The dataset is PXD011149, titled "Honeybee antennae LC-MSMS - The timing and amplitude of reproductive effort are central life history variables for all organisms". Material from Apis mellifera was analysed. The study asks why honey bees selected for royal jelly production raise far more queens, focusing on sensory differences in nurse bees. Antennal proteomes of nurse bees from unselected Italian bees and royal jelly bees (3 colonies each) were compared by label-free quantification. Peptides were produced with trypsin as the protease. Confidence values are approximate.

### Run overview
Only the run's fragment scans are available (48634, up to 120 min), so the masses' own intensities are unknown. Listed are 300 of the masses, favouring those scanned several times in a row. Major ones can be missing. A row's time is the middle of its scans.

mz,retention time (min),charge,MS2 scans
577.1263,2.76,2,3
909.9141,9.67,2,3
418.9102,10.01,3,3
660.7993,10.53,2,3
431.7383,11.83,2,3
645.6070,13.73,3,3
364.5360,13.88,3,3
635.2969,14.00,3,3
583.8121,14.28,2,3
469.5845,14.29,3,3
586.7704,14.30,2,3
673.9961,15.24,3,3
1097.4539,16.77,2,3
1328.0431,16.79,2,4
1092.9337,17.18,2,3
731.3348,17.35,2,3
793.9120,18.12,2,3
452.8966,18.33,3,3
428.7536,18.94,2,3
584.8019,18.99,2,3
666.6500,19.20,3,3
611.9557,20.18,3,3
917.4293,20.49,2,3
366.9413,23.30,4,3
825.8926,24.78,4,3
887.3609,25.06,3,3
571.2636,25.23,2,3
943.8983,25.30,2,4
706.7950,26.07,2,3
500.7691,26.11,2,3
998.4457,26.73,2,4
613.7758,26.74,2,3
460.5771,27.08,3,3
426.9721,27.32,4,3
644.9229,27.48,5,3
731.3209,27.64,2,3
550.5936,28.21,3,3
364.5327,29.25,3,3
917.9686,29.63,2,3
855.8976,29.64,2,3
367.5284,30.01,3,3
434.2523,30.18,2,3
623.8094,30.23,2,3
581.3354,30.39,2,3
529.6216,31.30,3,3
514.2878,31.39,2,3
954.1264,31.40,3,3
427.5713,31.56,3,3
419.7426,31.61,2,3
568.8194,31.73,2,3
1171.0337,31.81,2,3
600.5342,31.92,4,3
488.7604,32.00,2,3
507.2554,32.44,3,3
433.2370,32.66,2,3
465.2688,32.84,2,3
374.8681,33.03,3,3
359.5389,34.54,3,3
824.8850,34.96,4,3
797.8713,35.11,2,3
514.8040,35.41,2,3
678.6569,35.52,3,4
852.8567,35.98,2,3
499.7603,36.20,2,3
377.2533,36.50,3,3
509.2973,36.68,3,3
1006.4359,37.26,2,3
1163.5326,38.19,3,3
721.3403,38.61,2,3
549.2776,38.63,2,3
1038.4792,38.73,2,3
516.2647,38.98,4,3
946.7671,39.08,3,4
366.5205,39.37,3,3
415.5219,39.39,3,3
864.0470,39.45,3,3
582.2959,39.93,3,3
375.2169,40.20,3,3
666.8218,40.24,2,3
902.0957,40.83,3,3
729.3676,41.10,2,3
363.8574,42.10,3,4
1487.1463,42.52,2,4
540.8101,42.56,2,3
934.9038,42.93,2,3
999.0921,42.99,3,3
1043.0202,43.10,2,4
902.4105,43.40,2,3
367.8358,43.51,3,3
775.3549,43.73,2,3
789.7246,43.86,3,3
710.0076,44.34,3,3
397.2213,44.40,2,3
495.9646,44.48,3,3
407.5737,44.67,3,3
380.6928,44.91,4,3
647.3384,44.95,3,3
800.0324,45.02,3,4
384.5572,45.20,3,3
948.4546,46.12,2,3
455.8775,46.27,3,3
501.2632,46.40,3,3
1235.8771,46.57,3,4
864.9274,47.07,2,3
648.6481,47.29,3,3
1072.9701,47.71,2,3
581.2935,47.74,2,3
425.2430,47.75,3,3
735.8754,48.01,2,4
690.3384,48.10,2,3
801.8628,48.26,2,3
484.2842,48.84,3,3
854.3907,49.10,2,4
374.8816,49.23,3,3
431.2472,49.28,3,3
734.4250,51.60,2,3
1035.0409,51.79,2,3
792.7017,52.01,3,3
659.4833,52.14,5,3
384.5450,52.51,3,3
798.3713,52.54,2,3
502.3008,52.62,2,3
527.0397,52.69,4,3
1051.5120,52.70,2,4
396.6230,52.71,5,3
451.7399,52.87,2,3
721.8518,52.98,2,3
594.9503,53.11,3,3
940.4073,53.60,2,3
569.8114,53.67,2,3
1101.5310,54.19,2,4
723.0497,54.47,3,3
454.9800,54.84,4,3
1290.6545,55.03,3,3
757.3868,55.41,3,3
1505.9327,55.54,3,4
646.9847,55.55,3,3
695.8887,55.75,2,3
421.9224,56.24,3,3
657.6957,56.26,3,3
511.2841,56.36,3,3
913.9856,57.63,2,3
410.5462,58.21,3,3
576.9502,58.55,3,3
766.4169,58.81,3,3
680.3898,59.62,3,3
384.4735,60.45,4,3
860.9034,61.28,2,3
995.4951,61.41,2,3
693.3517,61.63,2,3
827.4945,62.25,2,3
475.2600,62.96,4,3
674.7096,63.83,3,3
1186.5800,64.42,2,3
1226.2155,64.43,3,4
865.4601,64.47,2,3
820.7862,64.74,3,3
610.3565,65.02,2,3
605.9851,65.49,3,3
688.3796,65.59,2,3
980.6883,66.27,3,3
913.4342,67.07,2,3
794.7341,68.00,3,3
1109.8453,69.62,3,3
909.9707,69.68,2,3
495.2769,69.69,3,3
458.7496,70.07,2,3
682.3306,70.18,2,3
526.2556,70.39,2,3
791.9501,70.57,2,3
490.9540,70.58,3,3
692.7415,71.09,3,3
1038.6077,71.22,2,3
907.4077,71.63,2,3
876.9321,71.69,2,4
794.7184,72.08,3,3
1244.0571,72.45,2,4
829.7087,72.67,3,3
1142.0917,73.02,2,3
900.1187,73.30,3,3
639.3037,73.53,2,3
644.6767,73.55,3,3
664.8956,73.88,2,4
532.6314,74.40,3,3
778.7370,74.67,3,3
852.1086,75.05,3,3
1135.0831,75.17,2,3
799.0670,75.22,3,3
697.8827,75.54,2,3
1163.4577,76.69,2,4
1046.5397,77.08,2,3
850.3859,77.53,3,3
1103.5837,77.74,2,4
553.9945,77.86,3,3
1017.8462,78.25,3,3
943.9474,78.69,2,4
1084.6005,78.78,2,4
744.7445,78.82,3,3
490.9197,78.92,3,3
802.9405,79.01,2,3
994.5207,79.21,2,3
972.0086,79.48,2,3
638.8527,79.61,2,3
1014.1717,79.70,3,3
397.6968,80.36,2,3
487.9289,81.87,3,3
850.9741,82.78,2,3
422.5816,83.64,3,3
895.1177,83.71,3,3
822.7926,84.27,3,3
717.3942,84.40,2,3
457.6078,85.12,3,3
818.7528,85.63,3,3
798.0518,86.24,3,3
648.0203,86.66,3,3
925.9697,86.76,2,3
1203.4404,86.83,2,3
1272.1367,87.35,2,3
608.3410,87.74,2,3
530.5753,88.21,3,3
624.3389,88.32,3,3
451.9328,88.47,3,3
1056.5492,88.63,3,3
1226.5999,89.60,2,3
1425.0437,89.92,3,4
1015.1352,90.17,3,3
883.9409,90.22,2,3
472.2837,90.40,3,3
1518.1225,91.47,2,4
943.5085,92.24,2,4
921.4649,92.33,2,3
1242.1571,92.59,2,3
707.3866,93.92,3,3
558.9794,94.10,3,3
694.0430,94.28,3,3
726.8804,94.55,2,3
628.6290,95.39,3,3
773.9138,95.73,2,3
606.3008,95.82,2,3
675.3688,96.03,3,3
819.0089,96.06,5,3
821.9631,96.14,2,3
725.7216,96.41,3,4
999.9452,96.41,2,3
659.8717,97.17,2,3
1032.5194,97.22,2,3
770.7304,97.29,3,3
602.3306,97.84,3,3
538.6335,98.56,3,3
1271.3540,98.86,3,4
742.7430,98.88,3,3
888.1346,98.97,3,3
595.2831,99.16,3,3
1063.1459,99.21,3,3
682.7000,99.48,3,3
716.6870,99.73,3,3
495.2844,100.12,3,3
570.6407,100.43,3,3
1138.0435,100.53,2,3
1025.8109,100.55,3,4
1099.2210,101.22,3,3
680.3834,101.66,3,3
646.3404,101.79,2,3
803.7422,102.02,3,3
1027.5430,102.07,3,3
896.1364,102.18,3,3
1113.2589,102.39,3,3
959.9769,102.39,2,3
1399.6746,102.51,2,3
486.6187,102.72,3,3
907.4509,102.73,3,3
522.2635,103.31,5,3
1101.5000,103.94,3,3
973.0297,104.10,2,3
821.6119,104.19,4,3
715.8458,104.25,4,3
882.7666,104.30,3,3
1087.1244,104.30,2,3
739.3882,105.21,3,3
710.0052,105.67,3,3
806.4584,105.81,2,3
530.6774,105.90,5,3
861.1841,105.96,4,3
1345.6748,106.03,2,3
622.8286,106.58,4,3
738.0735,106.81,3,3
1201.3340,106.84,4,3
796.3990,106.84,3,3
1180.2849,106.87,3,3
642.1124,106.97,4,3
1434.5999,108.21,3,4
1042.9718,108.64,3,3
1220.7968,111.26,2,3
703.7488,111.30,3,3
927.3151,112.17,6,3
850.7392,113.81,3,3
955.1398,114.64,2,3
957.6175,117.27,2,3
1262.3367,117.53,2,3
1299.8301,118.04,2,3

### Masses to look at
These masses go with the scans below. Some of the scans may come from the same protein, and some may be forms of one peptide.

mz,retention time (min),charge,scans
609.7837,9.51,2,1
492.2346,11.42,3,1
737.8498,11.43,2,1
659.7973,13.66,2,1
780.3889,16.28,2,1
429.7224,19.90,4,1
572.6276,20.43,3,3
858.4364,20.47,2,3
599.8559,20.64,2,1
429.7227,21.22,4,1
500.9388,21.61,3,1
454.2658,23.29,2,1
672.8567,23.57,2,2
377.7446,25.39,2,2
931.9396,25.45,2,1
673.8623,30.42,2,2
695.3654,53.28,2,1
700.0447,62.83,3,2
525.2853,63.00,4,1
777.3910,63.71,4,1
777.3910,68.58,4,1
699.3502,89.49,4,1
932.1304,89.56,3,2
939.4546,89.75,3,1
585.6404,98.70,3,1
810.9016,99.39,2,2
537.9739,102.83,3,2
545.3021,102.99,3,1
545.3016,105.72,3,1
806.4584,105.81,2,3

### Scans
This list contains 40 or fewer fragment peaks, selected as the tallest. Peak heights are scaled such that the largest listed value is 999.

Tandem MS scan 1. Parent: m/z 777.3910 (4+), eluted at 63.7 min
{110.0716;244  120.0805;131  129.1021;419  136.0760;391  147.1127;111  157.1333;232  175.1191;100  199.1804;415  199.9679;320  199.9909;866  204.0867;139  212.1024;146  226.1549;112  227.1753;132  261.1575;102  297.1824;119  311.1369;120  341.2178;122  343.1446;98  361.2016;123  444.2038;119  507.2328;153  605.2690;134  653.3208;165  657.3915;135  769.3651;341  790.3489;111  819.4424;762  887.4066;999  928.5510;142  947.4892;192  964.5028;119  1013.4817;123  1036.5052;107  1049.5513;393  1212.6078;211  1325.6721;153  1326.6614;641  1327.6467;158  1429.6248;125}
Candidates:
1. ALSDHHVYLEGTLLKPNMVTPGQSC(+57.02)PNK, 0.60
2. another sequence or form, 0.40
Source protein: Fructose-bisphosphate aldolase (LOC550785, A0A7M7R9E8), if the peptide is right
Matched peaks: 147.1127 [y1]; 261.1575 [y2]; 605.2690 [y5]; 790.3489 [y7]; 887.4066 [y8]; 444.2038 [y8^2]; 1036.5052 [b9]; 129.1021 [y1-H2O]; 653.3208 [b12-H2O^2]; 157.1333 [a2]; 343.1446 [int(PNM)]; 110.0716 [imm(H)]; 136.0760 [imm(Y)]

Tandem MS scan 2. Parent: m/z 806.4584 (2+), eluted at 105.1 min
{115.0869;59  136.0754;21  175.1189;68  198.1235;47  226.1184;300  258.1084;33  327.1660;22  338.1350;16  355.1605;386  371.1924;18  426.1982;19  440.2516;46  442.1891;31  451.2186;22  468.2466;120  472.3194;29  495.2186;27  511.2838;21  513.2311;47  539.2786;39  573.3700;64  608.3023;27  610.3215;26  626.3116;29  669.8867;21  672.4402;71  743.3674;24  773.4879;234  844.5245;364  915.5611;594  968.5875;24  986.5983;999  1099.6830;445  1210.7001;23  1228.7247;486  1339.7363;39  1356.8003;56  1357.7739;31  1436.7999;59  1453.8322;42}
Candidates:
1. ASPQEIAAATVTALLR, 0.99
Source protein: Fructose-bisphosphate aldolase (LOC550785, A0A7M7R9E8)
Matched peaks: 175.1189 [y1]; 472.3194 [y4]; 573.3700 [y5]; 672.4402 [y6]; 773.4879 [y7]; 844.5245 [y8]; 915.5611 [y9]; 986.5983 [y10]; 1099.6830 [y11]; 1228.7247 [y12]; 1453.8322 [y14]; 513.2311 [b5]; 626.3116 [b6]; 968.5875 [y10-H2O]; 669.8867 [y13-H2O^2]; 1436.7999 [y14-NH3]; 495.2186 [b5-H2O]; 608.3023 [b6-H2O]; 198.1235 [int(PQ-CO)]; 226.1184 [int(PQ)]; 258.1084 [int(QE)]; 355.1605 [int(PQE)]; 371.1924 [int(QEI)]; 468.2466 [int(PQEI)]; 539.2786 [int(PQEIA)]; 610.3215 [int(PQEIAA)]

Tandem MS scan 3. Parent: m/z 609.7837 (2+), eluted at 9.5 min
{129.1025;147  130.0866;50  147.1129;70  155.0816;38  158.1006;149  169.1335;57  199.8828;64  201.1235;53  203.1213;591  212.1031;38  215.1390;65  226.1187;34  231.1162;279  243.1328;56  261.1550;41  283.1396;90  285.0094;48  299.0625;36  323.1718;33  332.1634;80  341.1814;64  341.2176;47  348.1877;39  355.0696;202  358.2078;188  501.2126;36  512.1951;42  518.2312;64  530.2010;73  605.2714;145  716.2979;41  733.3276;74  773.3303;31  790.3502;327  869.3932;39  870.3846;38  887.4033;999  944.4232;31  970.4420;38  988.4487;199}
Candidates:
1. MVTPGQSC(+57.02)PNK, 0.99
Source protein: Fructose-bisphosphate aldolase (LOC550785, A0A7M7R9E8)
Matched peaks: 147.1129 [y1]; 261.1550 [y2]; 358.2078 [y3]; 605.2714 [y5]; 733.3276 [y6]; 790.3502 [y7]; 887.4033 [y8]; 988.4487 [y9]; 231.1162 [b2]; 332.1634 [b3]; 129.1025 [y1-H2O]; 130.0866 [y1-NH3]; 341.1814 [y3-NH3]; 501.2126 [y4-NH3]; 716.2979 [y6-NH3]; 773.3303 [y7-NH3]; 869.3932 [y8-H2O]; 870.3846 [y8-NH3]; 970.4420 [y9-H2O]; 203.1213 [a2]; 155.0816 [int(PG)]; 201.1235 [int(VT)]; 212.1031 [int(PN)]; 283.1396 [int(PGQ)]; 530.2010 [int(PGQSC(+57.02))]

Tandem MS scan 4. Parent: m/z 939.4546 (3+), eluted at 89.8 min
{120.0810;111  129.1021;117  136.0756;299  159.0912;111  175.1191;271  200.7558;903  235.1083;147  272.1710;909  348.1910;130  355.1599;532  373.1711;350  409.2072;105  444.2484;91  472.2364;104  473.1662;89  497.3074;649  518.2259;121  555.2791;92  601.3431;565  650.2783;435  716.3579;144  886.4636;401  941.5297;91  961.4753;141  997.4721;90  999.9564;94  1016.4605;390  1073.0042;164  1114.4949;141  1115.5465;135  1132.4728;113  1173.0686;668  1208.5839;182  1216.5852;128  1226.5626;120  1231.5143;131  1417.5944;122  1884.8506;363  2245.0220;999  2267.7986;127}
Candidates:
1. VDTGVVTLFGTEEETTTQGLDNLQAR and a sodium ion in place of a proton (+21.982 Da), position not fixed by the fragments, 0.40
2. another sequence or form, 0.60
Source protein: Fructose-bisphosphate aldolase (LOC550785, A0A7M7R9E8), if the peptide is right
Matched peaks: 175.1191 [y1]; 601.3431 [y5]; 716.3579 [y6]; 886.4636 [y8]; 1884.8506 [y17]; 1016.4605 [y18^2]; 1073.0042 [y19^2]; 1173.0686 [y21^2]; 373.1711 [b4]; 472.2364 [b5]; 355.1599 [b4-H2O]; 120.0810 [imm(F)]

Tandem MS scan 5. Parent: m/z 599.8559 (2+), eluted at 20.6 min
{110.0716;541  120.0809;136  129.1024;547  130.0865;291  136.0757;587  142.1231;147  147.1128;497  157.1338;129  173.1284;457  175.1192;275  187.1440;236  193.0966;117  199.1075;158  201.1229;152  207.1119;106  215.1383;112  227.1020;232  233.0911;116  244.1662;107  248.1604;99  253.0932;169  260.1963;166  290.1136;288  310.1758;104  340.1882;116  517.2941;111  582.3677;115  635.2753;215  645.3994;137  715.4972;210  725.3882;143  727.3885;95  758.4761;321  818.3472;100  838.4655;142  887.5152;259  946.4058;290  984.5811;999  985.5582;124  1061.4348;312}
Candidates:
1. LTPELKQELK, 0.99
Source protein: Fructose-bisphosphate aldolase (LOC550785, A0A7M7R9E8)
Matched peaks: 147.1128 [y1]; 260.1963 [y2]; 517.2941 [y4]; 645.3994 [y5]; 758.4761 [y6]; 887.5152 [y7]; 984.5811 [y8]; 215.1383 [b2]; 129.1024 [y1-H2O]; 130.0865 [y1-NH3]; 187.1440 [a2]; 340.1882 [int(PEL)]

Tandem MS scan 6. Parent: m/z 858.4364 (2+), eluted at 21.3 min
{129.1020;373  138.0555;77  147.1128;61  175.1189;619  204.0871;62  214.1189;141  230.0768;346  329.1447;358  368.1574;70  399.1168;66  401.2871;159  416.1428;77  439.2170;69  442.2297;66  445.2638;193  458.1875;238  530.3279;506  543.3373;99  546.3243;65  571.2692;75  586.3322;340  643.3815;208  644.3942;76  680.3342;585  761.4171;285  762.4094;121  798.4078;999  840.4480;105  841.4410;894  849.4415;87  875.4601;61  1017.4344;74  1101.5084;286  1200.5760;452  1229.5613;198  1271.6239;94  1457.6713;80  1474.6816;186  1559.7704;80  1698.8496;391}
Candidates:
1. LKDINVENTEDNRR, 0.90
Source protein: Fructose-bisphosphate aldolase (LOC550785, A0A7M7R9E8)
Matched peaks: 175.1189 [y1]; 445.2638 [y3]; 680.3342 [y11^2]; 1474.6816 [y12]; 1271.6239 [b11]; 1229.5613 [y10-NH3]; 1457.6713 [y12-NH3]; 849.4415 [precursor-H2O^2]
Looks chimeric with: NDVIYDSQHPTGLQK/2 at m/z 857.92, with 147.1128 [y1]; 230.0768 [b2]; 329.1447 [b3]; 442.2297 [b4]; 546.3243 [y5]; 643.3815 [y6]

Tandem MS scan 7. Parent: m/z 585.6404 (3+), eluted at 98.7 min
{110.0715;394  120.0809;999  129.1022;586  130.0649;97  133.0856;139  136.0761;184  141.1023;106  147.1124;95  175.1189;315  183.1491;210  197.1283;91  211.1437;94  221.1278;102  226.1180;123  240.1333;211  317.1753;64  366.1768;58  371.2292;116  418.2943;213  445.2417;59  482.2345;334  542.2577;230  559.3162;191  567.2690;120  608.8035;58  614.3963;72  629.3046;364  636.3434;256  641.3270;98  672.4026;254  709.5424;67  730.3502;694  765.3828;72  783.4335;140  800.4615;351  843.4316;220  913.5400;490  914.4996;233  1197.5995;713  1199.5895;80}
Candidates:
1. FPANKPWALTFSYGR, 0.90
Source protein: Fructose-bisphosphate aldolase (LOC550785, A0A7M7R9E8)
Matched peaks: 175.1189 [y1]; 482.2345 [y4]; 629.3046 [y5]; 730.3502 [y6]; 843.4316 [y7]; 1197.5995 [y10]; 542.2577 [y9-NH3^2]; 120.0809 [imm(F)]; 136.0761 [imm(Y)]

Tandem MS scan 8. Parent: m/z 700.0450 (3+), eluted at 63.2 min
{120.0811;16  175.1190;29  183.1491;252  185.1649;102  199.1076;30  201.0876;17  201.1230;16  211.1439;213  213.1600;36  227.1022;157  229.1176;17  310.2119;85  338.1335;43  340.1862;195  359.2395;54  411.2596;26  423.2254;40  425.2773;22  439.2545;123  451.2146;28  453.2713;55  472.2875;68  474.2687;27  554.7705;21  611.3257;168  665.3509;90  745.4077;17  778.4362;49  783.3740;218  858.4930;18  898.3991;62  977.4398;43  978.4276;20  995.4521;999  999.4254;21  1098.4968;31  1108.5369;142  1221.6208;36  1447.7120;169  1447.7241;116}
Candidates:
1. IVPIVEPEILPDGDHDLAR, 0.99
Source protein: Fructose-bisphosphate aldolase (LOC550785, A0A7M7R9E8)
Matched peaks: 175.1190 [y1]; 359.2395 [y3]; 474.2687 [y4]; 611.3257 [y5]; 783.3740 [y7]; 898.3991 [y8]; 995.4521 [y9]; 1108.5369 [y10]; 554.7705 [y10^2]; 1221.6208 [y11]; 1447.7120 [y13]; 213.1600 [b2]; 310.2119 [b3]; 977.4398 [y9-H2O]; 978.4276 [y9-NH3]; 185.1649 [a2]; 183.1491 [int(PI-CO)]; 199.1076 [int(EP-CO)]; 201.1230 [int(VE-CO)]; 211.1439 [int(PI)]; 227.1022 [int(EP)]; 229.1176 [int(VE)]; 340.1862 [int(PEI)]; 439.2545 [int(PIVE)]; 453.2713 [int(PEIL)]; 665.3509 [int(PIVEPE)]

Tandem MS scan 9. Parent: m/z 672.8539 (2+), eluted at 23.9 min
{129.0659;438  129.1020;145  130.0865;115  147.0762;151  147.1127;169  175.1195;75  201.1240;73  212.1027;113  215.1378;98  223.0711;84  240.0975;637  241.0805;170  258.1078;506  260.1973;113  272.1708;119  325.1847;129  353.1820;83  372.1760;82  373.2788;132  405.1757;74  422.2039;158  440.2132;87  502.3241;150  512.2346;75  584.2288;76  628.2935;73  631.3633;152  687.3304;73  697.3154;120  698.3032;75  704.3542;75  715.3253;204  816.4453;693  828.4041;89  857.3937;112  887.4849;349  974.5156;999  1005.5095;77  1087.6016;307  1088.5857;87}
Candidates:
1. EQISAGQEELIK, 0.99
Source protein: Fructose-bisphosphate aldolase (LOC550785, A0A7M7R9E8)
Matched peaks: 147.1127 [y1]; 260.1973 [y2]; 373.2788 [y3]; 502.3241 [y4]; 631.3633 [y5]; 816.4453 [y7]; 887.4849 [y8]; 974.5156 [y9]; 1087.6016 [y10]; 258.1078 [b2]; 129.1020 [y1-H2O]; 130.0865 [y1-NH3]; 240.0975 [b2-H2O]; 241.0805 [b2-NH3]; 353.1820 [b3-H2O]; 440.2132 [b4-H2O]; 512.2346 [b5-NH3]; 697.3154 [b7-NH3]; 129.0659 [int(AG)]; 201.1240 [int(IS)]; 372.1760 [int(EEL)]

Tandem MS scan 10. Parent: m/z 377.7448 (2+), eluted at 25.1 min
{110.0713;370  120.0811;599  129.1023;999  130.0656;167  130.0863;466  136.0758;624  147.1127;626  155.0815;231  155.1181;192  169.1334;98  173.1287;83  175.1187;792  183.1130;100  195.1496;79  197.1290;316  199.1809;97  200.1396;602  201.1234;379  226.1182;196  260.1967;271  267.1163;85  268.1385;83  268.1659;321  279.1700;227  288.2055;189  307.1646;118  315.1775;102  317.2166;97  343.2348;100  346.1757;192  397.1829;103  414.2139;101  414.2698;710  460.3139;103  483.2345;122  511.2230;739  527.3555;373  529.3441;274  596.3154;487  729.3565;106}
Candidates:
1. NILPGIK, 0.99
Source protein: Fructose-bisphosphate aldolase (LOC550785, A0A7M7R9E8)
Matched peaks: 147.1127 [y1]; 260.1967 [y2]; 317.2166 [y3]; 414.2698 [y4]; 527.3555 [y5]; 129.1023 [y1-H2O]; 130.0863 [y1-NH3]; 200.1396 [a2]; 268.1659 [int(LPG)]

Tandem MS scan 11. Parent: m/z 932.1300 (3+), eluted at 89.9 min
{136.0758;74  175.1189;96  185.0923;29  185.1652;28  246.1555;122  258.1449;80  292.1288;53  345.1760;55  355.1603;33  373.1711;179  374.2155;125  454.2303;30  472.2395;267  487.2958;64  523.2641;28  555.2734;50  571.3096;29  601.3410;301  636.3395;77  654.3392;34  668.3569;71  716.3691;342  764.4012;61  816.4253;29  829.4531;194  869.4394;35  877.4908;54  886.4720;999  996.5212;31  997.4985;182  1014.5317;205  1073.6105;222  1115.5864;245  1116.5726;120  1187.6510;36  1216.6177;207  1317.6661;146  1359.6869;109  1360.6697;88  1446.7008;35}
Candidates:
1. VDTGVVTLFGTEEETTTQGLDNLQAR, 0.99
Source protein: Fructose-bisphosphate aldolase (LOC550785, A0A7M7R9E8)
Matched peaks: 175.1189 [y1]; 246.1555 [y2]; 374.2155 [y3]; 487.2958 [y4]; 601.3410 [y5]; 716.3691 [y6]; 829.4531 [y7]; 886.4720 [y8]; 1014.5317 [y9]; 1115.5864 [y10]; 1216.6177 [y11]; 1317.6661 [y12]; 1446.7008 [y13]; 373.1711 [b4]; 472.2395 [b5]; 571.3096 [b6]; 869.4394 [y8-NH3]; 996.5212 [y9-H2O]; 997.4985 [y9-NH3]; 355.1603 [b4-H2O]; 454.2303 [b5-H2O]; 654.3392 [b7-H2O]; 345.1760 [a4]; 258.1449 [int(TGV)]

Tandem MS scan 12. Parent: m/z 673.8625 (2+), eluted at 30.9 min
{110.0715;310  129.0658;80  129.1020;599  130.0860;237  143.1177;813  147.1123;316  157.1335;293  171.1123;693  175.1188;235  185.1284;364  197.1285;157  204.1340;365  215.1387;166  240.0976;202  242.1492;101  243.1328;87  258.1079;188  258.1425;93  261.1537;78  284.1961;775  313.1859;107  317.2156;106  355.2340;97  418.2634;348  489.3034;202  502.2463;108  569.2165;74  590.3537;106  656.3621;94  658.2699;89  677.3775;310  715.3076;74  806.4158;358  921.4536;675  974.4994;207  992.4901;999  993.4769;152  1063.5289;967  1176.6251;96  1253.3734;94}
Candidates:
1. GILAADESTATIGK, 0.99
Source protein: Fructose-bisphosphate aldolase (LOC550785, A0A7M7R9E8)
Matched peaks: 147.1123 [y1]; 204.1340 [y2]; 317.2156 [y3]; 418.2634 [y4]; 489.3034 [y5]; 590.3537 [y6]; 677.3775 [y7]; 806.4158 [y8]; 921.4536 [y9]; 992.4901 [y10]; 1063.5289 [y11]; 1176.6251 [y12]; 171.1123 [b2]; 284.1961 [b3]; 355.2340 [b4]; 129.1020 [y1-H2O]; 130.0860 [y1-NH3]; 143.1177 [a2]; 157.1335 [int(LA-CO)]; 185.1284 [int(LA)]; 197.1285 [int(TI-H2O)]; 215.1387 [int(TI)]; 258.1079 [int(AAD)]

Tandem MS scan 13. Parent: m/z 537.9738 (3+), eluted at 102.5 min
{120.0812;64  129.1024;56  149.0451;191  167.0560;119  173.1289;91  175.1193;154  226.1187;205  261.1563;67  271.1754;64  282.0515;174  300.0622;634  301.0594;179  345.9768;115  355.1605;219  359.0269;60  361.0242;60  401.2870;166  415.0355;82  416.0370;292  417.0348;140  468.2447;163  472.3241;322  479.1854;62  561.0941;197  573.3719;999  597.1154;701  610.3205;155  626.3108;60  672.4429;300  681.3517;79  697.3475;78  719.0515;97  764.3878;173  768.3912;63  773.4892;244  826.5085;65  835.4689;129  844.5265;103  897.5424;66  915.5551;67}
The same neutral mass as scan 2, at another charge, but 3 min earlier. Shared peaks include scan 2's b6, y1, y4, y5, y6, y7, y8 and y9.
Candidates:
1. ASPQEIAAATVTALLR, 0.99
Source protein: Fructose-bisphosphate aldolase (LOC550785, A0A7M7R9E8)
Matched peaks: 175.1193 [y1]; 401.2870 [y3]; 472.3241 [y4]; 573.3719 [y5]; 672.4429 [y6]; 773.4892 [y7]; 844.5265 [y8]; 915.5551 [y9]; 626.3108 [b6]; 697.3475 [b7]; 768.3912 [b8]; 271.1754 [y2-NH3]; 826.5085 [y8-H2O]; 897.5424 [y9-H2O]; 355.1605 [int(PQE)]; 468.2447 [int(PQEI)]; 610.3205 [int(PQEIAA)]

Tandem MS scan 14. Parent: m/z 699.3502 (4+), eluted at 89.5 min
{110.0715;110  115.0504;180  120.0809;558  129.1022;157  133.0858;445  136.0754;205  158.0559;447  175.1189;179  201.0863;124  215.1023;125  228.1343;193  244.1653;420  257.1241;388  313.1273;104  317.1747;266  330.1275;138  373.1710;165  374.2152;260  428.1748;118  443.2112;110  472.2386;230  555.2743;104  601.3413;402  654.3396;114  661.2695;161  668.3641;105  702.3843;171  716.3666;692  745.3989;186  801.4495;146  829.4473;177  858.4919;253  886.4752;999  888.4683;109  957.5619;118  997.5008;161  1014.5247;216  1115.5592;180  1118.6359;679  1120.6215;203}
Same neutral mass as scan 11, in a different charge state and at about the same time. Shared peaks include that scan's b5, y1, y3, y5, y6, y7, y8 and y9.
Candidates:
1. VDTGVVTLFGTEEETTTQGLDNLQAR, 0.90
Source protein: Fructose-bisphosphate aldolase (LOC550785, A0A7M7R9E8)
Matched peaks: 175.1189 [y1]; 374.2152 [y3]; 601.3413 [y5]; 716.3666 [y6]; 829.4473 [y7]; 886.4752 [y8]; 1014.5247 [y9]; 215.1023 [b2]; 373.1710 [b4]; 472.2386 [b5]; 997.5008 [y9-NH3]; 654.3396 [b7-H2O]; 228.1343 [int(NL)]; 120.0809 [imm(F)]

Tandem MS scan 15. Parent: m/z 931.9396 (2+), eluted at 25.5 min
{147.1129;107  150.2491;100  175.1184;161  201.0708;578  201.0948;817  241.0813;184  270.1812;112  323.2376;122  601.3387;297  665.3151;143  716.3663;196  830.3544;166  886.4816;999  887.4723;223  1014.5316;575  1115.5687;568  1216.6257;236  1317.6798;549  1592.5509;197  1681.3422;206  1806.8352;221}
Compared with scan 11, the neutral mass is about 931.50 Da lighter. Shared peaks include scan 11's y1, y5, y6, y8, y9, y10, y11 and y12.
Candidates:
1. GTEEETTTQGLDNLQAR, 0.99
Source protein: Fructose-bisphosphate aldolase (LOC550785, A0A7M7R9E8)
Matched peaks: 175.1184 [y1]; 601.3387 [y5]; 716.3663 [y6]; 886.4816 [y8]; 1014.5316 [y9]; 1115.5687 [y10]; 1216.6257 [y11]; 1317.6798 [y12]

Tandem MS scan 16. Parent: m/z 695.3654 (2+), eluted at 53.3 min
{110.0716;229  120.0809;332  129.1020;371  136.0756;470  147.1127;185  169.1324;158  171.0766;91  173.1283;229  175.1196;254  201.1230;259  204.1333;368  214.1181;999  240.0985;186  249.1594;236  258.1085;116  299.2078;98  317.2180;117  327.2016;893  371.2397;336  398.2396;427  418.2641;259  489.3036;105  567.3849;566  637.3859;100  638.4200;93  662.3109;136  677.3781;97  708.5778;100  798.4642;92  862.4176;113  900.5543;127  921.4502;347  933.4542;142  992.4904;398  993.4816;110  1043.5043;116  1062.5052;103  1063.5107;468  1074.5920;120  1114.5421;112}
Compared with scan 12, this peptide measures about 43.01 Da heavier. Shared peaks include that scan's y2, y3, y4, y5, y7, y9, y10 and y11. Moved by the same mass: that scan's b2 to 214.1181, b3 to 327.2016, b4 to 398.2396.
Candidates:
1. (+43.01)-GILAADESTATIGK, 0.90
Source protein: Fructose-bisphosphate aldolase (LOC550785, A0A7M7R9E8)
Matched peaks: 147.1127 [y1]; 204.1333 [y2]; 317.2180 [y3]; 418.2641 [y4]; 489.3036 [y5]; 677.3781 [y7]; 921.4502 [y9]; 992.4904 [y10]; 1063.5107 [y11]; 214.1181 [b2]; 327.2016 [b3]; 398.2396 [b4]; 129.1020 [y1-H2O]; 299.2078 [a3]; 258.1085 [int(AAD)]

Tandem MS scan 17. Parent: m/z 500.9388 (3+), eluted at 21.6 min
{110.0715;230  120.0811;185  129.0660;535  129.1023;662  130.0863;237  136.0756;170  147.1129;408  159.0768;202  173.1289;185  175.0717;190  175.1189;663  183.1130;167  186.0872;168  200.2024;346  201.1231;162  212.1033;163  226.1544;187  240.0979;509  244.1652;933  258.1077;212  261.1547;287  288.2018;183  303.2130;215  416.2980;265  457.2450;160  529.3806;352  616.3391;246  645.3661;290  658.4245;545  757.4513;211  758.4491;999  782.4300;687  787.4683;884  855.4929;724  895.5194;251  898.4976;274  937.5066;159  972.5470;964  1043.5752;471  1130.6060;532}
Compared with scan 9, this peptide measures about 156.10 Da heavier. The peaks in common include that scan's b2. Shifted by that mass: scan 9's y1 to 303.2130 (y2 here), y2 to 416.2980 (y3 here), y3 to 529.3806 (y4 here), y4 to 658.4245 (y5 here), y5 to 787.4683 (y6 here).
Candidates:
1. EQISAGQEELIKR, 0.99
Source protein: Fructose-bisphosphate aldolase (LOC550785, A0A7M7R9E8)
Matched peaks: 175.1189 [y1]; 303.2130 [y2]; 416.2980 [y3]; 529.3806 [y4]; 658.4245 [y5]; 787.4683 [y6]; 972.5470 [y8]; 1043.5752 [y9]; 1130.6060 [y10]; 258.1077 [b2]; 898.4976 [y7-NH3]; 240.0979 [b2-H2O]

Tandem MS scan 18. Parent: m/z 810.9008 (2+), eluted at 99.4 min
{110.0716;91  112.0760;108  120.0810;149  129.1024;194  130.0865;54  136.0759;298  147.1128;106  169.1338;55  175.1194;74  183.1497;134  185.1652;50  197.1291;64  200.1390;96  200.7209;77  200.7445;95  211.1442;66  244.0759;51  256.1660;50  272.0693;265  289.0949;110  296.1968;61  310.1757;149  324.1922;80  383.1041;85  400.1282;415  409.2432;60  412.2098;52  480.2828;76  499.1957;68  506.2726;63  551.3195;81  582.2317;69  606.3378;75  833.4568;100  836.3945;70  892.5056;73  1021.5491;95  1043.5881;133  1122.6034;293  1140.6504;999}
Candidates:
1. C(+57.02)QQ(-17.03)VTEEVLAAVYK, 0.65
2. C(+57.02)Q(-17.03)QVTEEVLAAVYK, 0.10
3. another sequence or form, 0.25
Source protein: Fructose-bisphosphate aldolase (LOC550785, A0A7M7R9E8), if the peptide is right
Matched peaks (top candidate): 147.1128 [y1]; 310.1757 [y2]; 409.2432 [y3]; 480.2828 [y4]; 551.3195 [y5]; 892.5056 [y8]; 1021.5491 [y9]; 1122.6034 [y10]; 289.0949 [b2]; 400.1282 [b3]; 499.1957 [b4]; 129.1024 [y1-H2O]; 130.0865 [y1-NH3]; 272.0693 [b2-NH3]; 383.1041 [b3-NH3]; 582.2317 [b5-H2O]; 256.1660 [int(LAA)]; 136.0759 [imm(Y)]

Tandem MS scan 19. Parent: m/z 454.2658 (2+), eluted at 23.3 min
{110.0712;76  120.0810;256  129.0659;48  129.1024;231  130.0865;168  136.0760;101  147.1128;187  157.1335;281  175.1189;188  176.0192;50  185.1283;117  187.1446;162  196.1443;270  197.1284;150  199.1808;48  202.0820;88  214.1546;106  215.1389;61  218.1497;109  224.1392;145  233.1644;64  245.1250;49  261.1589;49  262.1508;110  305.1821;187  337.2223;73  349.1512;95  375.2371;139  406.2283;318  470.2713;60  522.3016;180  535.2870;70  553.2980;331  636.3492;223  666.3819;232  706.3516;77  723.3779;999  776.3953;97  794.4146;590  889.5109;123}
Candidates:
1. QLLFTSAK, 0.99
Source protein: Fructose-bisphosphate aldolase (LOC550785, A0A7M7R9E8)
Matched peaks: 147.1128 [y1]; 218.1497 [y2]; 305.1821 [y3]; 406.2283 [y4]; 553.2980 [y5]; 666.3819 [y6]; 129.1024 [y1-H2O]; 130.0865 [y1-NH3]; 535.2870 [y5-H2O]; 224.1392 [b2-H2O]; 337.2223 [b3-H2O]; 214.1546 [a2]; 120.0810 [imm(F)]
Looks chimeric with: LASNFLSR/2 at m/z 454.25, with 175.1189 [y1]; 185.1283 [b2]; 262.1508 [y2]; 375.2371 [y3]; 522.3016 [y4]; 636.3492 [y5]; 723.3779 [y6]; 794.4146 [y7]

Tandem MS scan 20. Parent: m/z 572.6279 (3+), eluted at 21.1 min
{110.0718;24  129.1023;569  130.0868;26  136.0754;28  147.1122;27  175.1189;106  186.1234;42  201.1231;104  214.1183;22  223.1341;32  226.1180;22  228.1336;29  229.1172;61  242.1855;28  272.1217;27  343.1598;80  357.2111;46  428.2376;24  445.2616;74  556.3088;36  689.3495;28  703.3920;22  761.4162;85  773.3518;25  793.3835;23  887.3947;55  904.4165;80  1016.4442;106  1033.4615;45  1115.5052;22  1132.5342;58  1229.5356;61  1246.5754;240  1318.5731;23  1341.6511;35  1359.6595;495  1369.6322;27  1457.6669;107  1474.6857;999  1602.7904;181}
Same neutral mass as scan 6, in a different charge state and at about the same time. Shared peaks include scan 6's y1, y3 and y12.
Candidates:
1. LKDINVENTEDNRR, 0.99
Source protein: Fructose-bisphosphate aldolase (LOC550785, A0A7M7R9E8)
Matched peaks: 175.1189 [y1]; 445.2616 [y3]; 223.1341 [y3^2]; 904.4165 [y7]; 1033.4615 [y8]; 1132.5342 [y9]; 1246.5754 [y10]; 1359.6595 [y11]; 1474.6857 [y12]; 1602.7904 [y13]; 242.1855 [b2]; 357.2111 [b3]; 428.2376 [y3-NH3]; 773.3518 [y6-NH3]; 887.3947 [y7-NH3]; 1016.4442 [y8-NH3]; 1115.5052 [y9-NH3]; 1229.5356 [y10-NH3]; 1341.6511 [y11-H2O]; 1457.6669 [y12-NH3]; 793.3835 [y13-NH3^2]; 186.1234 [int(NV-CO)]; 201.1231 [int(DI-CO)]; 214.1183 [int(NV)]; 228.1336 [int(IN)]; 229.1172 [int(DI)]; 343.1598 [int(DIN)]

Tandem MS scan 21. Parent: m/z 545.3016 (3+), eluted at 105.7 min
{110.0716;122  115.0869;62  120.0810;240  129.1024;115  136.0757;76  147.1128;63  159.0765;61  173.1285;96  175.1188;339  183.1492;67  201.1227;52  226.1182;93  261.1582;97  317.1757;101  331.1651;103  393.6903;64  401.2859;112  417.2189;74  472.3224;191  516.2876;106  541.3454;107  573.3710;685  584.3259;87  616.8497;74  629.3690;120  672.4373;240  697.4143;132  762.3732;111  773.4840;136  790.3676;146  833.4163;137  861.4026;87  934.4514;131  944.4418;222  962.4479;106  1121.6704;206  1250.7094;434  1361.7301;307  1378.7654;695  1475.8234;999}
Against scan 2, the neutral mass is about 21.98 Da heavier. Shared peaks include scan 2's y1, y4, y5, y6 and y7. Shifted by that mass: that scan's y12 to 1250.7094, y14 to 1475.8234.
Candidates:
1. ASPQEIAAATVTALLR plus a sodium ion in place of a proton (+21.982 Da), site not determined, 0.90
Source protein: Fructose-bisphosphate aldolase (LOC550785, A0A7M7R9E8)
Matched peaks: 175.1188 [y1]; 401.2859 [y3]; 472.3224 [y4]; 573.3710 [y5]; 672.4373 [y6]; 773.4840 [y7]; 1250.7094 [y12]; 1378.7654 [y13]; 1475.8234 [y14]; 159.0765 [b2]; 790.3676 [b8]; 861.4026 [b9]; 962.4479 [b10]; 541.3454 [y11-H2O^2]; 616.8497 [y12-H2O^2]; 1361.7301 [y13-NH3]; 944.4418 [b10-H2O]; 762.3732 [a8]; 934.4514 [a10]; 173.1285 [int(TV-CO)]; 201.1227 [int(TV)]; 226.1182 [int(PQ)]

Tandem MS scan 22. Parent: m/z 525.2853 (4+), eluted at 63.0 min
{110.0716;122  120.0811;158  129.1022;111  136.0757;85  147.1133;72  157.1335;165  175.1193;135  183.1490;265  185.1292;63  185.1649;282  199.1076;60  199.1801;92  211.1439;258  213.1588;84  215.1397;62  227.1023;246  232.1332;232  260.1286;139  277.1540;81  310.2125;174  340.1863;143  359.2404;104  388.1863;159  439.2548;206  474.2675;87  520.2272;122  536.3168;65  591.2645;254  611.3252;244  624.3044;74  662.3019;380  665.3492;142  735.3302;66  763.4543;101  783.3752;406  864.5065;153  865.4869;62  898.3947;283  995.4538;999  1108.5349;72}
The same neutral mass as scan 8, at another charge and at about the same time. The peaks in common include that scan's y1, y3, y4, y5, y7, y8, y9 and y10.
Candidates:
1. IVPIVEPEILPDGDHDLAR, 0.99
Source protein: Fructose-bisphosphate aldolase (LOC550785, A0A7M7R9E8)
Matched peaks: 175.1193 [y1]; 359.2404 [y3]; 474.2675 [y4]; 611.3252 [y5]; 783.3752 [y7]; 898.3947 [y8]; 995.4538 [y9]; 1108.5349 [y10]; 213.1588 [b2]; 310.2125 [b3]; 185.1649 [a2]; 157.1335 [int(LA-CO)]; 183.1490 [int(PI-CO)]; 185.1292 [int(LA)]; 199.1076 [int(EP-CO)]; 211.1439 [int(PI)]; 227.1023 [int(EP)]; 340.1863 [int(PEI)]; 439.2548 [int(PIVE)]; 665.3492 [int(PIVEPE)]; 110.0716 [imm(H)]

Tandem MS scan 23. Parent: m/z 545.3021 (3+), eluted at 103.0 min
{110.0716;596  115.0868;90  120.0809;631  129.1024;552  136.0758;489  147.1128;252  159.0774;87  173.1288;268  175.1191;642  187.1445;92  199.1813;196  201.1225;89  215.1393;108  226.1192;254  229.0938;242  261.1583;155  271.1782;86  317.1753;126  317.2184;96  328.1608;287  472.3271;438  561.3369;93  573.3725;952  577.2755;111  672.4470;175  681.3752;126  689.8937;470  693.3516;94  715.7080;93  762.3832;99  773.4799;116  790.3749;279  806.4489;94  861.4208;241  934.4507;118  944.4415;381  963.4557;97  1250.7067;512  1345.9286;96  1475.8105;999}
The same precursor as scan 21, but 3 min earlier. The peaks in common include that scan's b9, y1, y4, y5, y6, y7, y12 and y14.
Candidates:
1. ASPQEIAAATVTALLR with a sodium ion in place of a proton (+21.982 Da) (unlocalised), 0.90
Source protein: Fructose-bisphosphate aldolase (LOC550785, A0A7M7R9E8)
Matched peaks: 175.1191 [y1]; 472.3271 [y4]; 573.3725 [y5]; 672.4470 [y6]; 773.4799 [y7]; 1250.7067 [y12]; 689.8937 [y13^2]; 1475.8105 [y14]; 159.0774 [b2]; 790.3749 [b8]; 861.4208 [b9]; 271.1782 [y2-NH3]; 681.3752 [y13-NH3^2]; 944.4415 [b10-H2O]; 762.3832 [a8]; 173.1288 [int(TV-CO)]; 201.1225 [int(TV)]; 226.1192 [int(PQ)]

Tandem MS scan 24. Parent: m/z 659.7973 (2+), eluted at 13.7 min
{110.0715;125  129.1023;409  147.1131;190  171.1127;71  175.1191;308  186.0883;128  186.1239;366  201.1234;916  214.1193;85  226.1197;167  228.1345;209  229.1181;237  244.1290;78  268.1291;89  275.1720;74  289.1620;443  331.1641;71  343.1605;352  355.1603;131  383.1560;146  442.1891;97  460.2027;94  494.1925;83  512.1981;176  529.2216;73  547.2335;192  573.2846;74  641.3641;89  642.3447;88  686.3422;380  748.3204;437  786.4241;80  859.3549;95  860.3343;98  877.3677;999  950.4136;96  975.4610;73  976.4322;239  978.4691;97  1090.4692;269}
Candidates:
1. DINVENTEDNR, 0.99
Source protein: Fructose-bisphosphate aldolase (LOC550785, A0A7M7R9E8)
Matched peaks: 175.1191 [y1]; 289.1620 [y2]; 748.3204 [y6]; 877.3677 [y7]; 976.4322 [y8]; 1090.4692 [y9]; 229.1181 [b2]; 343.1605 [b3]; 859.3549 [y7-H2O]; 860.3343 [y7-NH3]; 201.1234 [a2]; 186.1239 [int(NV-CO)]; 214.1193 [int(NV)]; 228.1345 [int(IN)]

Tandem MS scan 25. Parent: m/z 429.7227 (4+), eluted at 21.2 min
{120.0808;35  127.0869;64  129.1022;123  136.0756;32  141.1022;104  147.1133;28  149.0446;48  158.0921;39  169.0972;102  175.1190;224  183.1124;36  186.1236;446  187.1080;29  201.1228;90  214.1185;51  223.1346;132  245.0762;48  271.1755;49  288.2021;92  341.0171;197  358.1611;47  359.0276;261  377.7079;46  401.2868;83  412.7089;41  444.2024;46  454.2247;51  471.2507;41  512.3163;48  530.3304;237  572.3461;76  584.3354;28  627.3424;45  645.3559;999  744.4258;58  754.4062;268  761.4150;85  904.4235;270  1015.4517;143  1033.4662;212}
The same neutral mass as scan 20, in a different charge state and at about the same time. Recurring here: that scan's y1, y3^2, y7 and y8.
Candidates:
1. LKDINVENTEDNRR, 0.90
Source protein: Fructose-bisphosphate aldolase (LOC550785, A0A7M7R9E8)
Matched peaks: 175.1190 [y1]; 223.1346 [y3^2]; 904.4235 [y7]; 1033.4662 [y8]; 584.3354 [b5]; 158.0921 [y1-NH3]; 444.2024 [y7-NH3^2]; 1015.4517 [y8-H2O]
Looks chimeric with: NVDEILR/2 at m/z 429.74, with 214.1185 [b2]; 288.2021 [y2]; 401.2868 [y3]; 530.3304 [y4]; 645.3559 [y5]; 744.4258 [y6]

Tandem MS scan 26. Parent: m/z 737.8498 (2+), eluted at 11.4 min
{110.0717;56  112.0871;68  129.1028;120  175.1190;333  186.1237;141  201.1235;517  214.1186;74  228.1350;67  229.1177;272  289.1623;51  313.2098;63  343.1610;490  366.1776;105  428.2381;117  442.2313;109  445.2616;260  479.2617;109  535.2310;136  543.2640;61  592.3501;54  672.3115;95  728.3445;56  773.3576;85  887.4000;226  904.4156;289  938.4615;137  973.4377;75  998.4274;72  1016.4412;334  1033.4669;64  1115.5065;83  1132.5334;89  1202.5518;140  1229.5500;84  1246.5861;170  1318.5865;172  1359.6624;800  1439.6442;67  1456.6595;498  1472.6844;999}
Against scan 24, the neutral mass is about 156.11 Da heavier. Recurring here: scan 24's b2, b3 and y1. Shifted by that mass: scan 24's y2 to 445.2616 (y3 here), y6 to 904.4156 (y7 here), y7 to 1033.4669 (y8 here), y8 to 1132.5334 (y9 here), y9 to 1246.5861 (y10 here).
Candidates:
1. DINVENTEDNRR, 0.99
Source protein: Fructose-bisphosphate aldolase (LOC550785, A0A7M7R9E8)
Matched peaks: 175.1190 [y1]; 445.2616 [y3]; 904.4156 [y7]; 1033.4669 [y8]; 1132.5334 [y9]; 1246.5861 [y10]; 1359.6624 [y11]; 229.1177 [b2]; 343.1610 [b3]; 442.2313 [b4]; 313.2098 [y2-H2O]; 428.2381 [y3-NH3]; 543.2640 [y4-NH3]; 672.3115 [y5-NH3]; 773.3576 [y6-NH3]; 887.4000 [y7-NH3]; 1016.4412 [y8-NH3]; 1115.5065 [y9-NH3]; 1229.5500 [y10-NH3]; 201.1235 [a2]; 186.1237 [int(NV-CO)]; 214.1186 [int(NV)]; 228.1350 [int(IN)]; 112.0871 [imm(R-NH3)]

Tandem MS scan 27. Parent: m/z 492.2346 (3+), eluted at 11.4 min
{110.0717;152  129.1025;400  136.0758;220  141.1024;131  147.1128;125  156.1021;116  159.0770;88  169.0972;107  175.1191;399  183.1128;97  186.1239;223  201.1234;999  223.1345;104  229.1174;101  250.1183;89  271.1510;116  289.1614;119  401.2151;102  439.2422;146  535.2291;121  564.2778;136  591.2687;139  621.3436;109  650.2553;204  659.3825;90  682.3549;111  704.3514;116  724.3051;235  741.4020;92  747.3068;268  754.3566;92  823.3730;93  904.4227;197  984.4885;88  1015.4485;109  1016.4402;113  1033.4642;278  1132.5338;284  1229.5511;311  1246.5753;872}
Same neutral mass as scan 26, in a different charge state and at about the same time. Shared peaks include that scan's b2, y1, y7, y8, y9 and y10.
Candidates:
1. DINVENTEDNRR, 0.99
Source protein: Fructose-bisphosphate aldolase (LOC550785, A0A7M7R9E8)
Matched peaks: 175.1191 [y1]; 223.1345 [y3^2]; 904.4227 [y7]; 1033.4642 [y8]; 1132.5338 [y9]; 1246.5753 [y10]; 229.1174 [b2]; 1015.4485 [y8-H2O]; 1016.4402 [y8-NH3]; 1229.5511 [y10-NH3]; 201.1234 [a2]; 271.1510 [int(NR)]

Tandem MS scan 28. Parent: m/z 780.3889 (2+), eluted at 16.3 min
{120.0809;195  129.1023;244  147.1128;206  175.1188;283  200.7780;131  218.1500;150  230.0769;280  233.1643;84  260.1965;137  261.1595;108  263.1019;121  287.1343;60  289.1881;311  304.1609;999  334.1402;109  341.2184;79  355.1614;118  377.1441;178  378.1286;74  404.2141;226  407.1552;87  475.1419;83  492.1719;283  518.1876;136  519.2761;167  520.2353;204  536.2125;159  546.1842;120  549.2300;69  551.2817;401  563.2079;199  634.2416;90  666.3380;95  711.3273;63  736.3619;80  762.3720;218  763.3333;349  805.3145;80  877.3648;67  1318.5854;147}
Relative to scan 20, the neutral mass is about 156.10 Da lighter. Shared peaks include that scan's y1. Shifted by that mass: scan 20's y8 to 877.3648 (y7 here), y12 to 1318.5854 (y11 here).
Candidates:
1. LKDINVENTEDNR, 0.90
Source protein: Fructose-bisphosphate aldolase (LOC550785, A0A7M7R9E8)
Matched peaks: 175.1188 [y1]; 877.3648 [y7]; 1318.5854 [y11]

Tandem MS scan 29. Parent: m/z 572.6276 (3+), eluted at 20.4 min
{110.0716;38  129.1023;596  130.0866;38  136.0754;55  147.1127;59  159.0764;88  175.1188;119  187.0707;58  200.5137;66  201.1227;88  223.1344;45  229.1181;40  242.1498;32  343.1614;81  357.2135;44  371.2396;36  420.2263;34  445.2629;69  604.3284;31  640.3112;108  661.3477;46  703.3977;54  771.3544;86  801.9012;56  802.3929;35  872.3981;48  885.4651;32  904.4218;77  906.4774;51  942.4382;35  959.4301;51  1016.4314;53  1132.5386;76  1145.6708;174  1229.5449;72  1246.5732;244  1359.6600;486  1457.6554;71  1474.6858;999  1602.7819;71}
The same neutral mass as scan 25, at another charge. Shared peaks include that scan's y1, y3^2 and y7.
Candidates:
1. LKDINVENTEDNRR, 0.99
Source protein: Fructose-bisphosphate aldolase (LOC550785, A0A7M7R9E8)
Matched peaks: 175.1188 [y1]; 445.2629 [y3]; 223.1344 [y3^2]; 904.4218 [y7]; 1132.5386 [y9]; 1246.5732 [y10]; 1359.6600 [y11]; 1474.6858 [y12]; 1602.7819 [y13]; 801.9012 [y13^2]; 357.2135 [b3]; 1016.4314 [y8-NH3]; 1229.5449 [y10-NH3]; 1457.6554 [y12-NH3]; 201.1227 [int(DI-CO)]; 229.1181 [int(DI)]; 343.1614 [int(DIN)]
Looks chimeric with: DASTMGYMAAK/2 at m/z 573.25, with 147.1127 [y1]; 187.0707 [b2]; 420.2263 [y4]; 640.3112 [y6]; 771.3544 [y7]; 872.3981 [y8]; 959.4301 [y9]

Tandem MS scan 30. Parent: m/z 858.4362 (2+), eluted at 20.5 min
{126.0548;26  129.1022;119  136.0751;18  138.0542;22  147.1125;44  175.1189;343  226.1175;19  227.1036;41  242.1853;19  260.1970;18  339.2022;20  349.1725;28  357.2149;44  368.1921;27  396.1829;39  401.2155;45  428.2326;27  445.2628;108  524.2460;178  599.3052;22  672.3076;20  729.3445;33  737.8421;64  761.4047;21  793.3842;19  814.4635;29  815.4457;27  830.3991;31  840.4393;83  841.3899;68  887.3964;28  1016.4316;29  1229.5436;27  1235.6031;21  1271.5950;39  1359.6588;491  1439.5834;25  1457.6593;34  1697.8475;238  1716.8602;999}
The same neutral mass as scan 29, in a different charge state and at about the same time. The peaks in common include that scan's b3, y1, y3 and y11.
Candidates:
1. LKDINVENTEDNRR, 0.90
Source protein: Fructose-bisphosphate aldolase (LOC550785, A0A7M7R9E8)
Matched peaks: 175.1189 [y1]; 445.2628 [y3]; 1359.6588 [y11]; 737.8421 [y12^2]; 242.1853 [b2]; 357.2149 [b3]; 1271.5950 [b11]; 428.2326 [y3-NH3]; 672.3076 [y5-NH3]; 887.3964 [y7-NH3]; 1016.4316 [y8-NH3]; 1229.5436 [y10-NH3]; 1457.6593 [y12-NH3]; 729.3445 [y12-NH3^2]; 793.3842 [y13-NH3^2]; 339.2022 [b3-H2O]

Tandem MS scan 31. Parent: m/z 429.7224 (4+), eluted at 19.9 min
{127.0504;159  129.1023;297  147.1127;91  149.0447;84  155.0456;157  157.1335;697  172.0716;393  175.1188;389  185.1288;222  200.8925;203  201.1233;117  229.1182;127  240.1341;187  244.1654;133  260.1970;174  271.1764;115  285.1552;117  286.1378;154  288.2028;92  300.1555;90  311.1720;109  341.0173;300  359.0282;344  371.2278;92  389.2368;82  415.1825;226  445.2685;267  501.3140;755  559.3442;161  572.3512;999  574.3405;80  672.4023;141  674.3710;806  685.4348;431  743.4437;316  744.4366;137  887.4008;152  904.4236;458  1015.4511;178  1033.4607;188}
The same neutral mass as scan 29, in a different charge state. The peaks in common include that scan's y1, y3 and y7.
Candidates:
1. LKDINVENTEDNRR, 0.90
Source protein: Fructose-bisphosphate aldolase (LOC550785, A0A7M7R9E8)
Matched peaks: 175.1188 [y1]; 445.2685 [y3]; 904.4236 [y7]; 1033.4607 [y8]; 887.4008 [y7-NH3]; 1015.4511 [y8-H2O]
Looks chimeric with: GNLANVIR/2 at m/z 428.75, with 172.0716 [b2]; 285.1552 [b3]; 288.2028 [y2]; 501.3140 [y4]; 572.3512 [y5]; 685.4348 [y6]

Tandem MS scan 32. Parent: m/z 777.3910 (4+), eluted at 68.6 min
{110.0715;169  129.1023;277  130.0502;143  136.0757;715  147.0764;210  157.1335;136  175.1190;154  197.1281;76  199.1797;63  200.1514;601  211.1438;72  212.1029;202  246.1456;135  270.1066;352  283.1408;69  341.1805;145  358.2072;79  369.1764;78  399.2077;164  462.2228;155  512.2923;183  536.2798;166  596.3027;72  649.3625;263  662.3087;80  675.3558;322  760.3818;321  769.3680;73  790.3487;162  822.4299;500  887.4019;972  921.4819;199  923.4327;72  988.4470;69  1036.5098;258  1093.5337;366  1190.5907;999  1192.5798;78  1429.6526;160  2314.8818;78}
Relative to scan 3, the neutral mass is about 1887.98 Da heavier. Shared peaks include that scan's y3, y7, y8 and y9.
Candidates:
1. ALSDHHVYLEGTLLKPNMVTPGQSC(+57.02)PNK, 0.90
Source protein: Fructose-bisphosphate aldolase (LOC550785, A0A7M7R9E8)
Matched peaks: 358.2072 [y3]; 790.3487 [y7]; 887.4019 [y8]; 988.4470 [y9]; 1429.6526 [y13]; 923.4327 [b8]; 462.2228 [b8^2]; 1036.5098 [b9]; 129.1023 [y1-H2O]; 341.1805 [y3-NH3]; 369.1764 [b4-H2O]; 157.1335 [a2]; 283.1408 [int(PGQ)]; 110.0715 [imm(H)]; 136.0757 [imm(Y)]

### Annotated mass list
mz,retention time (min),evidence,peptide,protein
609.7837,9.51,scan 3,MVTPGQSC(+57.02)PNK,Fructose-bisphosphate aldolase (A0A7M7R9E8)
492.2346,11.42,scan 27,DINVENTEDNRR,Fructose-bisphosphate aldolase (A0A7M7R9E8)
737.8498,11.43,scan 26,DINVENTEDNRR,Fructose-bisphosphate aldolase (A0A7M7R9E8)
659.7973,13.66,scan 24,DINVENTEDNR,Fructose-bisphosphate aldolase (A0A7M7R9E8)
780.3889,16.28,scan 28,LKDINVENTEDNR,Fructose-bisphosphate aldolase (A0A7M7R9E8)
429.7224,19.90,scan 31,LKDINVENTEDNRR,Fructose-bisphosphate aldolase (A0A7M7R9E8)
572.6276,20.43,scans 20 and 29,LKDINVENTEDNRR,Fructose-bisphosphate aldolase (A0A7M7R9E8)
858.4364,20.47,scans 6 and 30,LKDINVENTEDNRR,Fructose-bisphosphate aldolase (A0A7M7R9E8)
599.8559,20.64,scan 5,LTPELKQELK,Fructose-bisphosphate aldolase (A0A7M7R9E8)
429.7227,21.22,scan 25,LKDINVENTEDNRR,Fructose-bisphosphate aldolase (A0A7M7R9E8)
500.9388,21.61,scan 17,EQISAGQEELIKR,Fructose-bisphosphate aldolase (A0A7M7R9E8)
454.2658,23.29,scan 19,QLLFTSAK,Fructose-bisphosphate aldolase (A0A7M7R9E8)
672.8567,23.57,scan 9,EQISAGQEELIK,Fructose-bisphosphate aldolase (A0A7M7R9E8)
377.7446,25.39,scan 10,NILPGIK,Fructose-bisphosphate aldolase (A0A7M7R9E8)
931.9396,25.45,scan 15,GTEEETTTQGLDNLQAR,Fructose-bisphosphate aldolase (A0A7M7R9E8)
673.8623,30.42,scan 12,GILAADESTATIGK,Fructose-bisphosphate aldolase (A0A7M7R9E8)
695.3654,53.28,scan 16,(+43.01)-GILAADESTATIGK,Fructose-bisphosphate aldolase (A0A7M7R9E8)
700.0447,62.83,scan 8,IVPIVEPEILPDGDHDLAR,Fructose-bisphosphate aldolase (A0A7M7R9E8)
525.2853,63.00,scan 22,IVPIVEPEILPDGDHDLAR,Fructose-bisphosphate aldolase (A0A7M7R9E8)
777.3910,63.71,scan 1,ALSDHHVYLEGTLLKPNMVTPGQSC(+57.02)PNK (uncertain),"Fructose-bisphosphate aldolase (A0A7M7R9E8), if the peptide is right"
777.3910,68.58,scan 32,ALSDHHVYLEGTLLKPNMVTPGQSC(+57.02)PNK,Fructose-bisphosphate aldolase (A0A7M7R9E8)
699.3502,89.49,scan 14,VDTGVVTLFGTEEETTTQGLDNLQAR,Fructose-bisphosphate aldolase (A0A7M7R9E8)
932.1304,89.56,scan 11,VDTGVVTLFGTEEETTTQGLDNLQAR,Fructose-bisphosphate aldolase (A0A7M7R9E8)
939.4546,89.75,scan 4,VDTGVVTLFGTEEETTTQGLDNLQAR with a sodium ion in place of a proton (+21.982 Da) (unlocalised) (only a guess),"Fructose-bisphosphate aldolase (A0A7M7R9E8), if the peptide is right"
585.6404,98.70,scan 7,FPANKPWALTFSYGR,Fructose-bisphosphate aldolase (A0A7M7R9E8)
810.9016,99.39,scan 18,C(+57.02)QQ(-17.03)VTEEVLAAVYK (uncertain),"Fructose-bisphosphate aldolase (A0A7M7R9E8), if the peptide is right"
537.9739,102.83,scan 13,ASPQEIAAATVTALLR,Fructose-bisphosphate aldolase (A0A7M7R9E8)
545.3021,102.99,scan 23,"ASPQEIAAATVTALLR, carrying a sodium ion in place of a proton (+21.982 Da) at an undetermined site",Fructose-bisphosphate aldolase (A0A7M7R9E8)
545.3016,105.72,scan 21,ASPQEIAAATVTALLR with a sodium ion in place of a proton (+21.982 Da) (unlocalised),Fructose-bisphosphate aldolase (A0A7M7R9E8)
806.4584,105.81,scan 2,ASPQEIAAATVTALLR,Fructose-bisphosphate aldolase (A0A7M7R9E8)

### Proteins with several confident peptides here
- Scans 2, 3, 5, 6, 7, 8, 9, 10, 11, 12, 13, 14, 15, 16, 17, 19, 20, 21, 22, 23, 24, 25, 26, 27, 28, 29, 30, 31 and 32: 17 peptides of Fructose-bisphosphate aldolase (LOC550785, A0A7M7R9E8). These scans cover residues 9-18, 30-43, 45-58, 62-69, 104-136, 185-203, 218-261, 292-306 and 321-333 of its 365 residues. Scans 1, 4 and 18 may belong here too.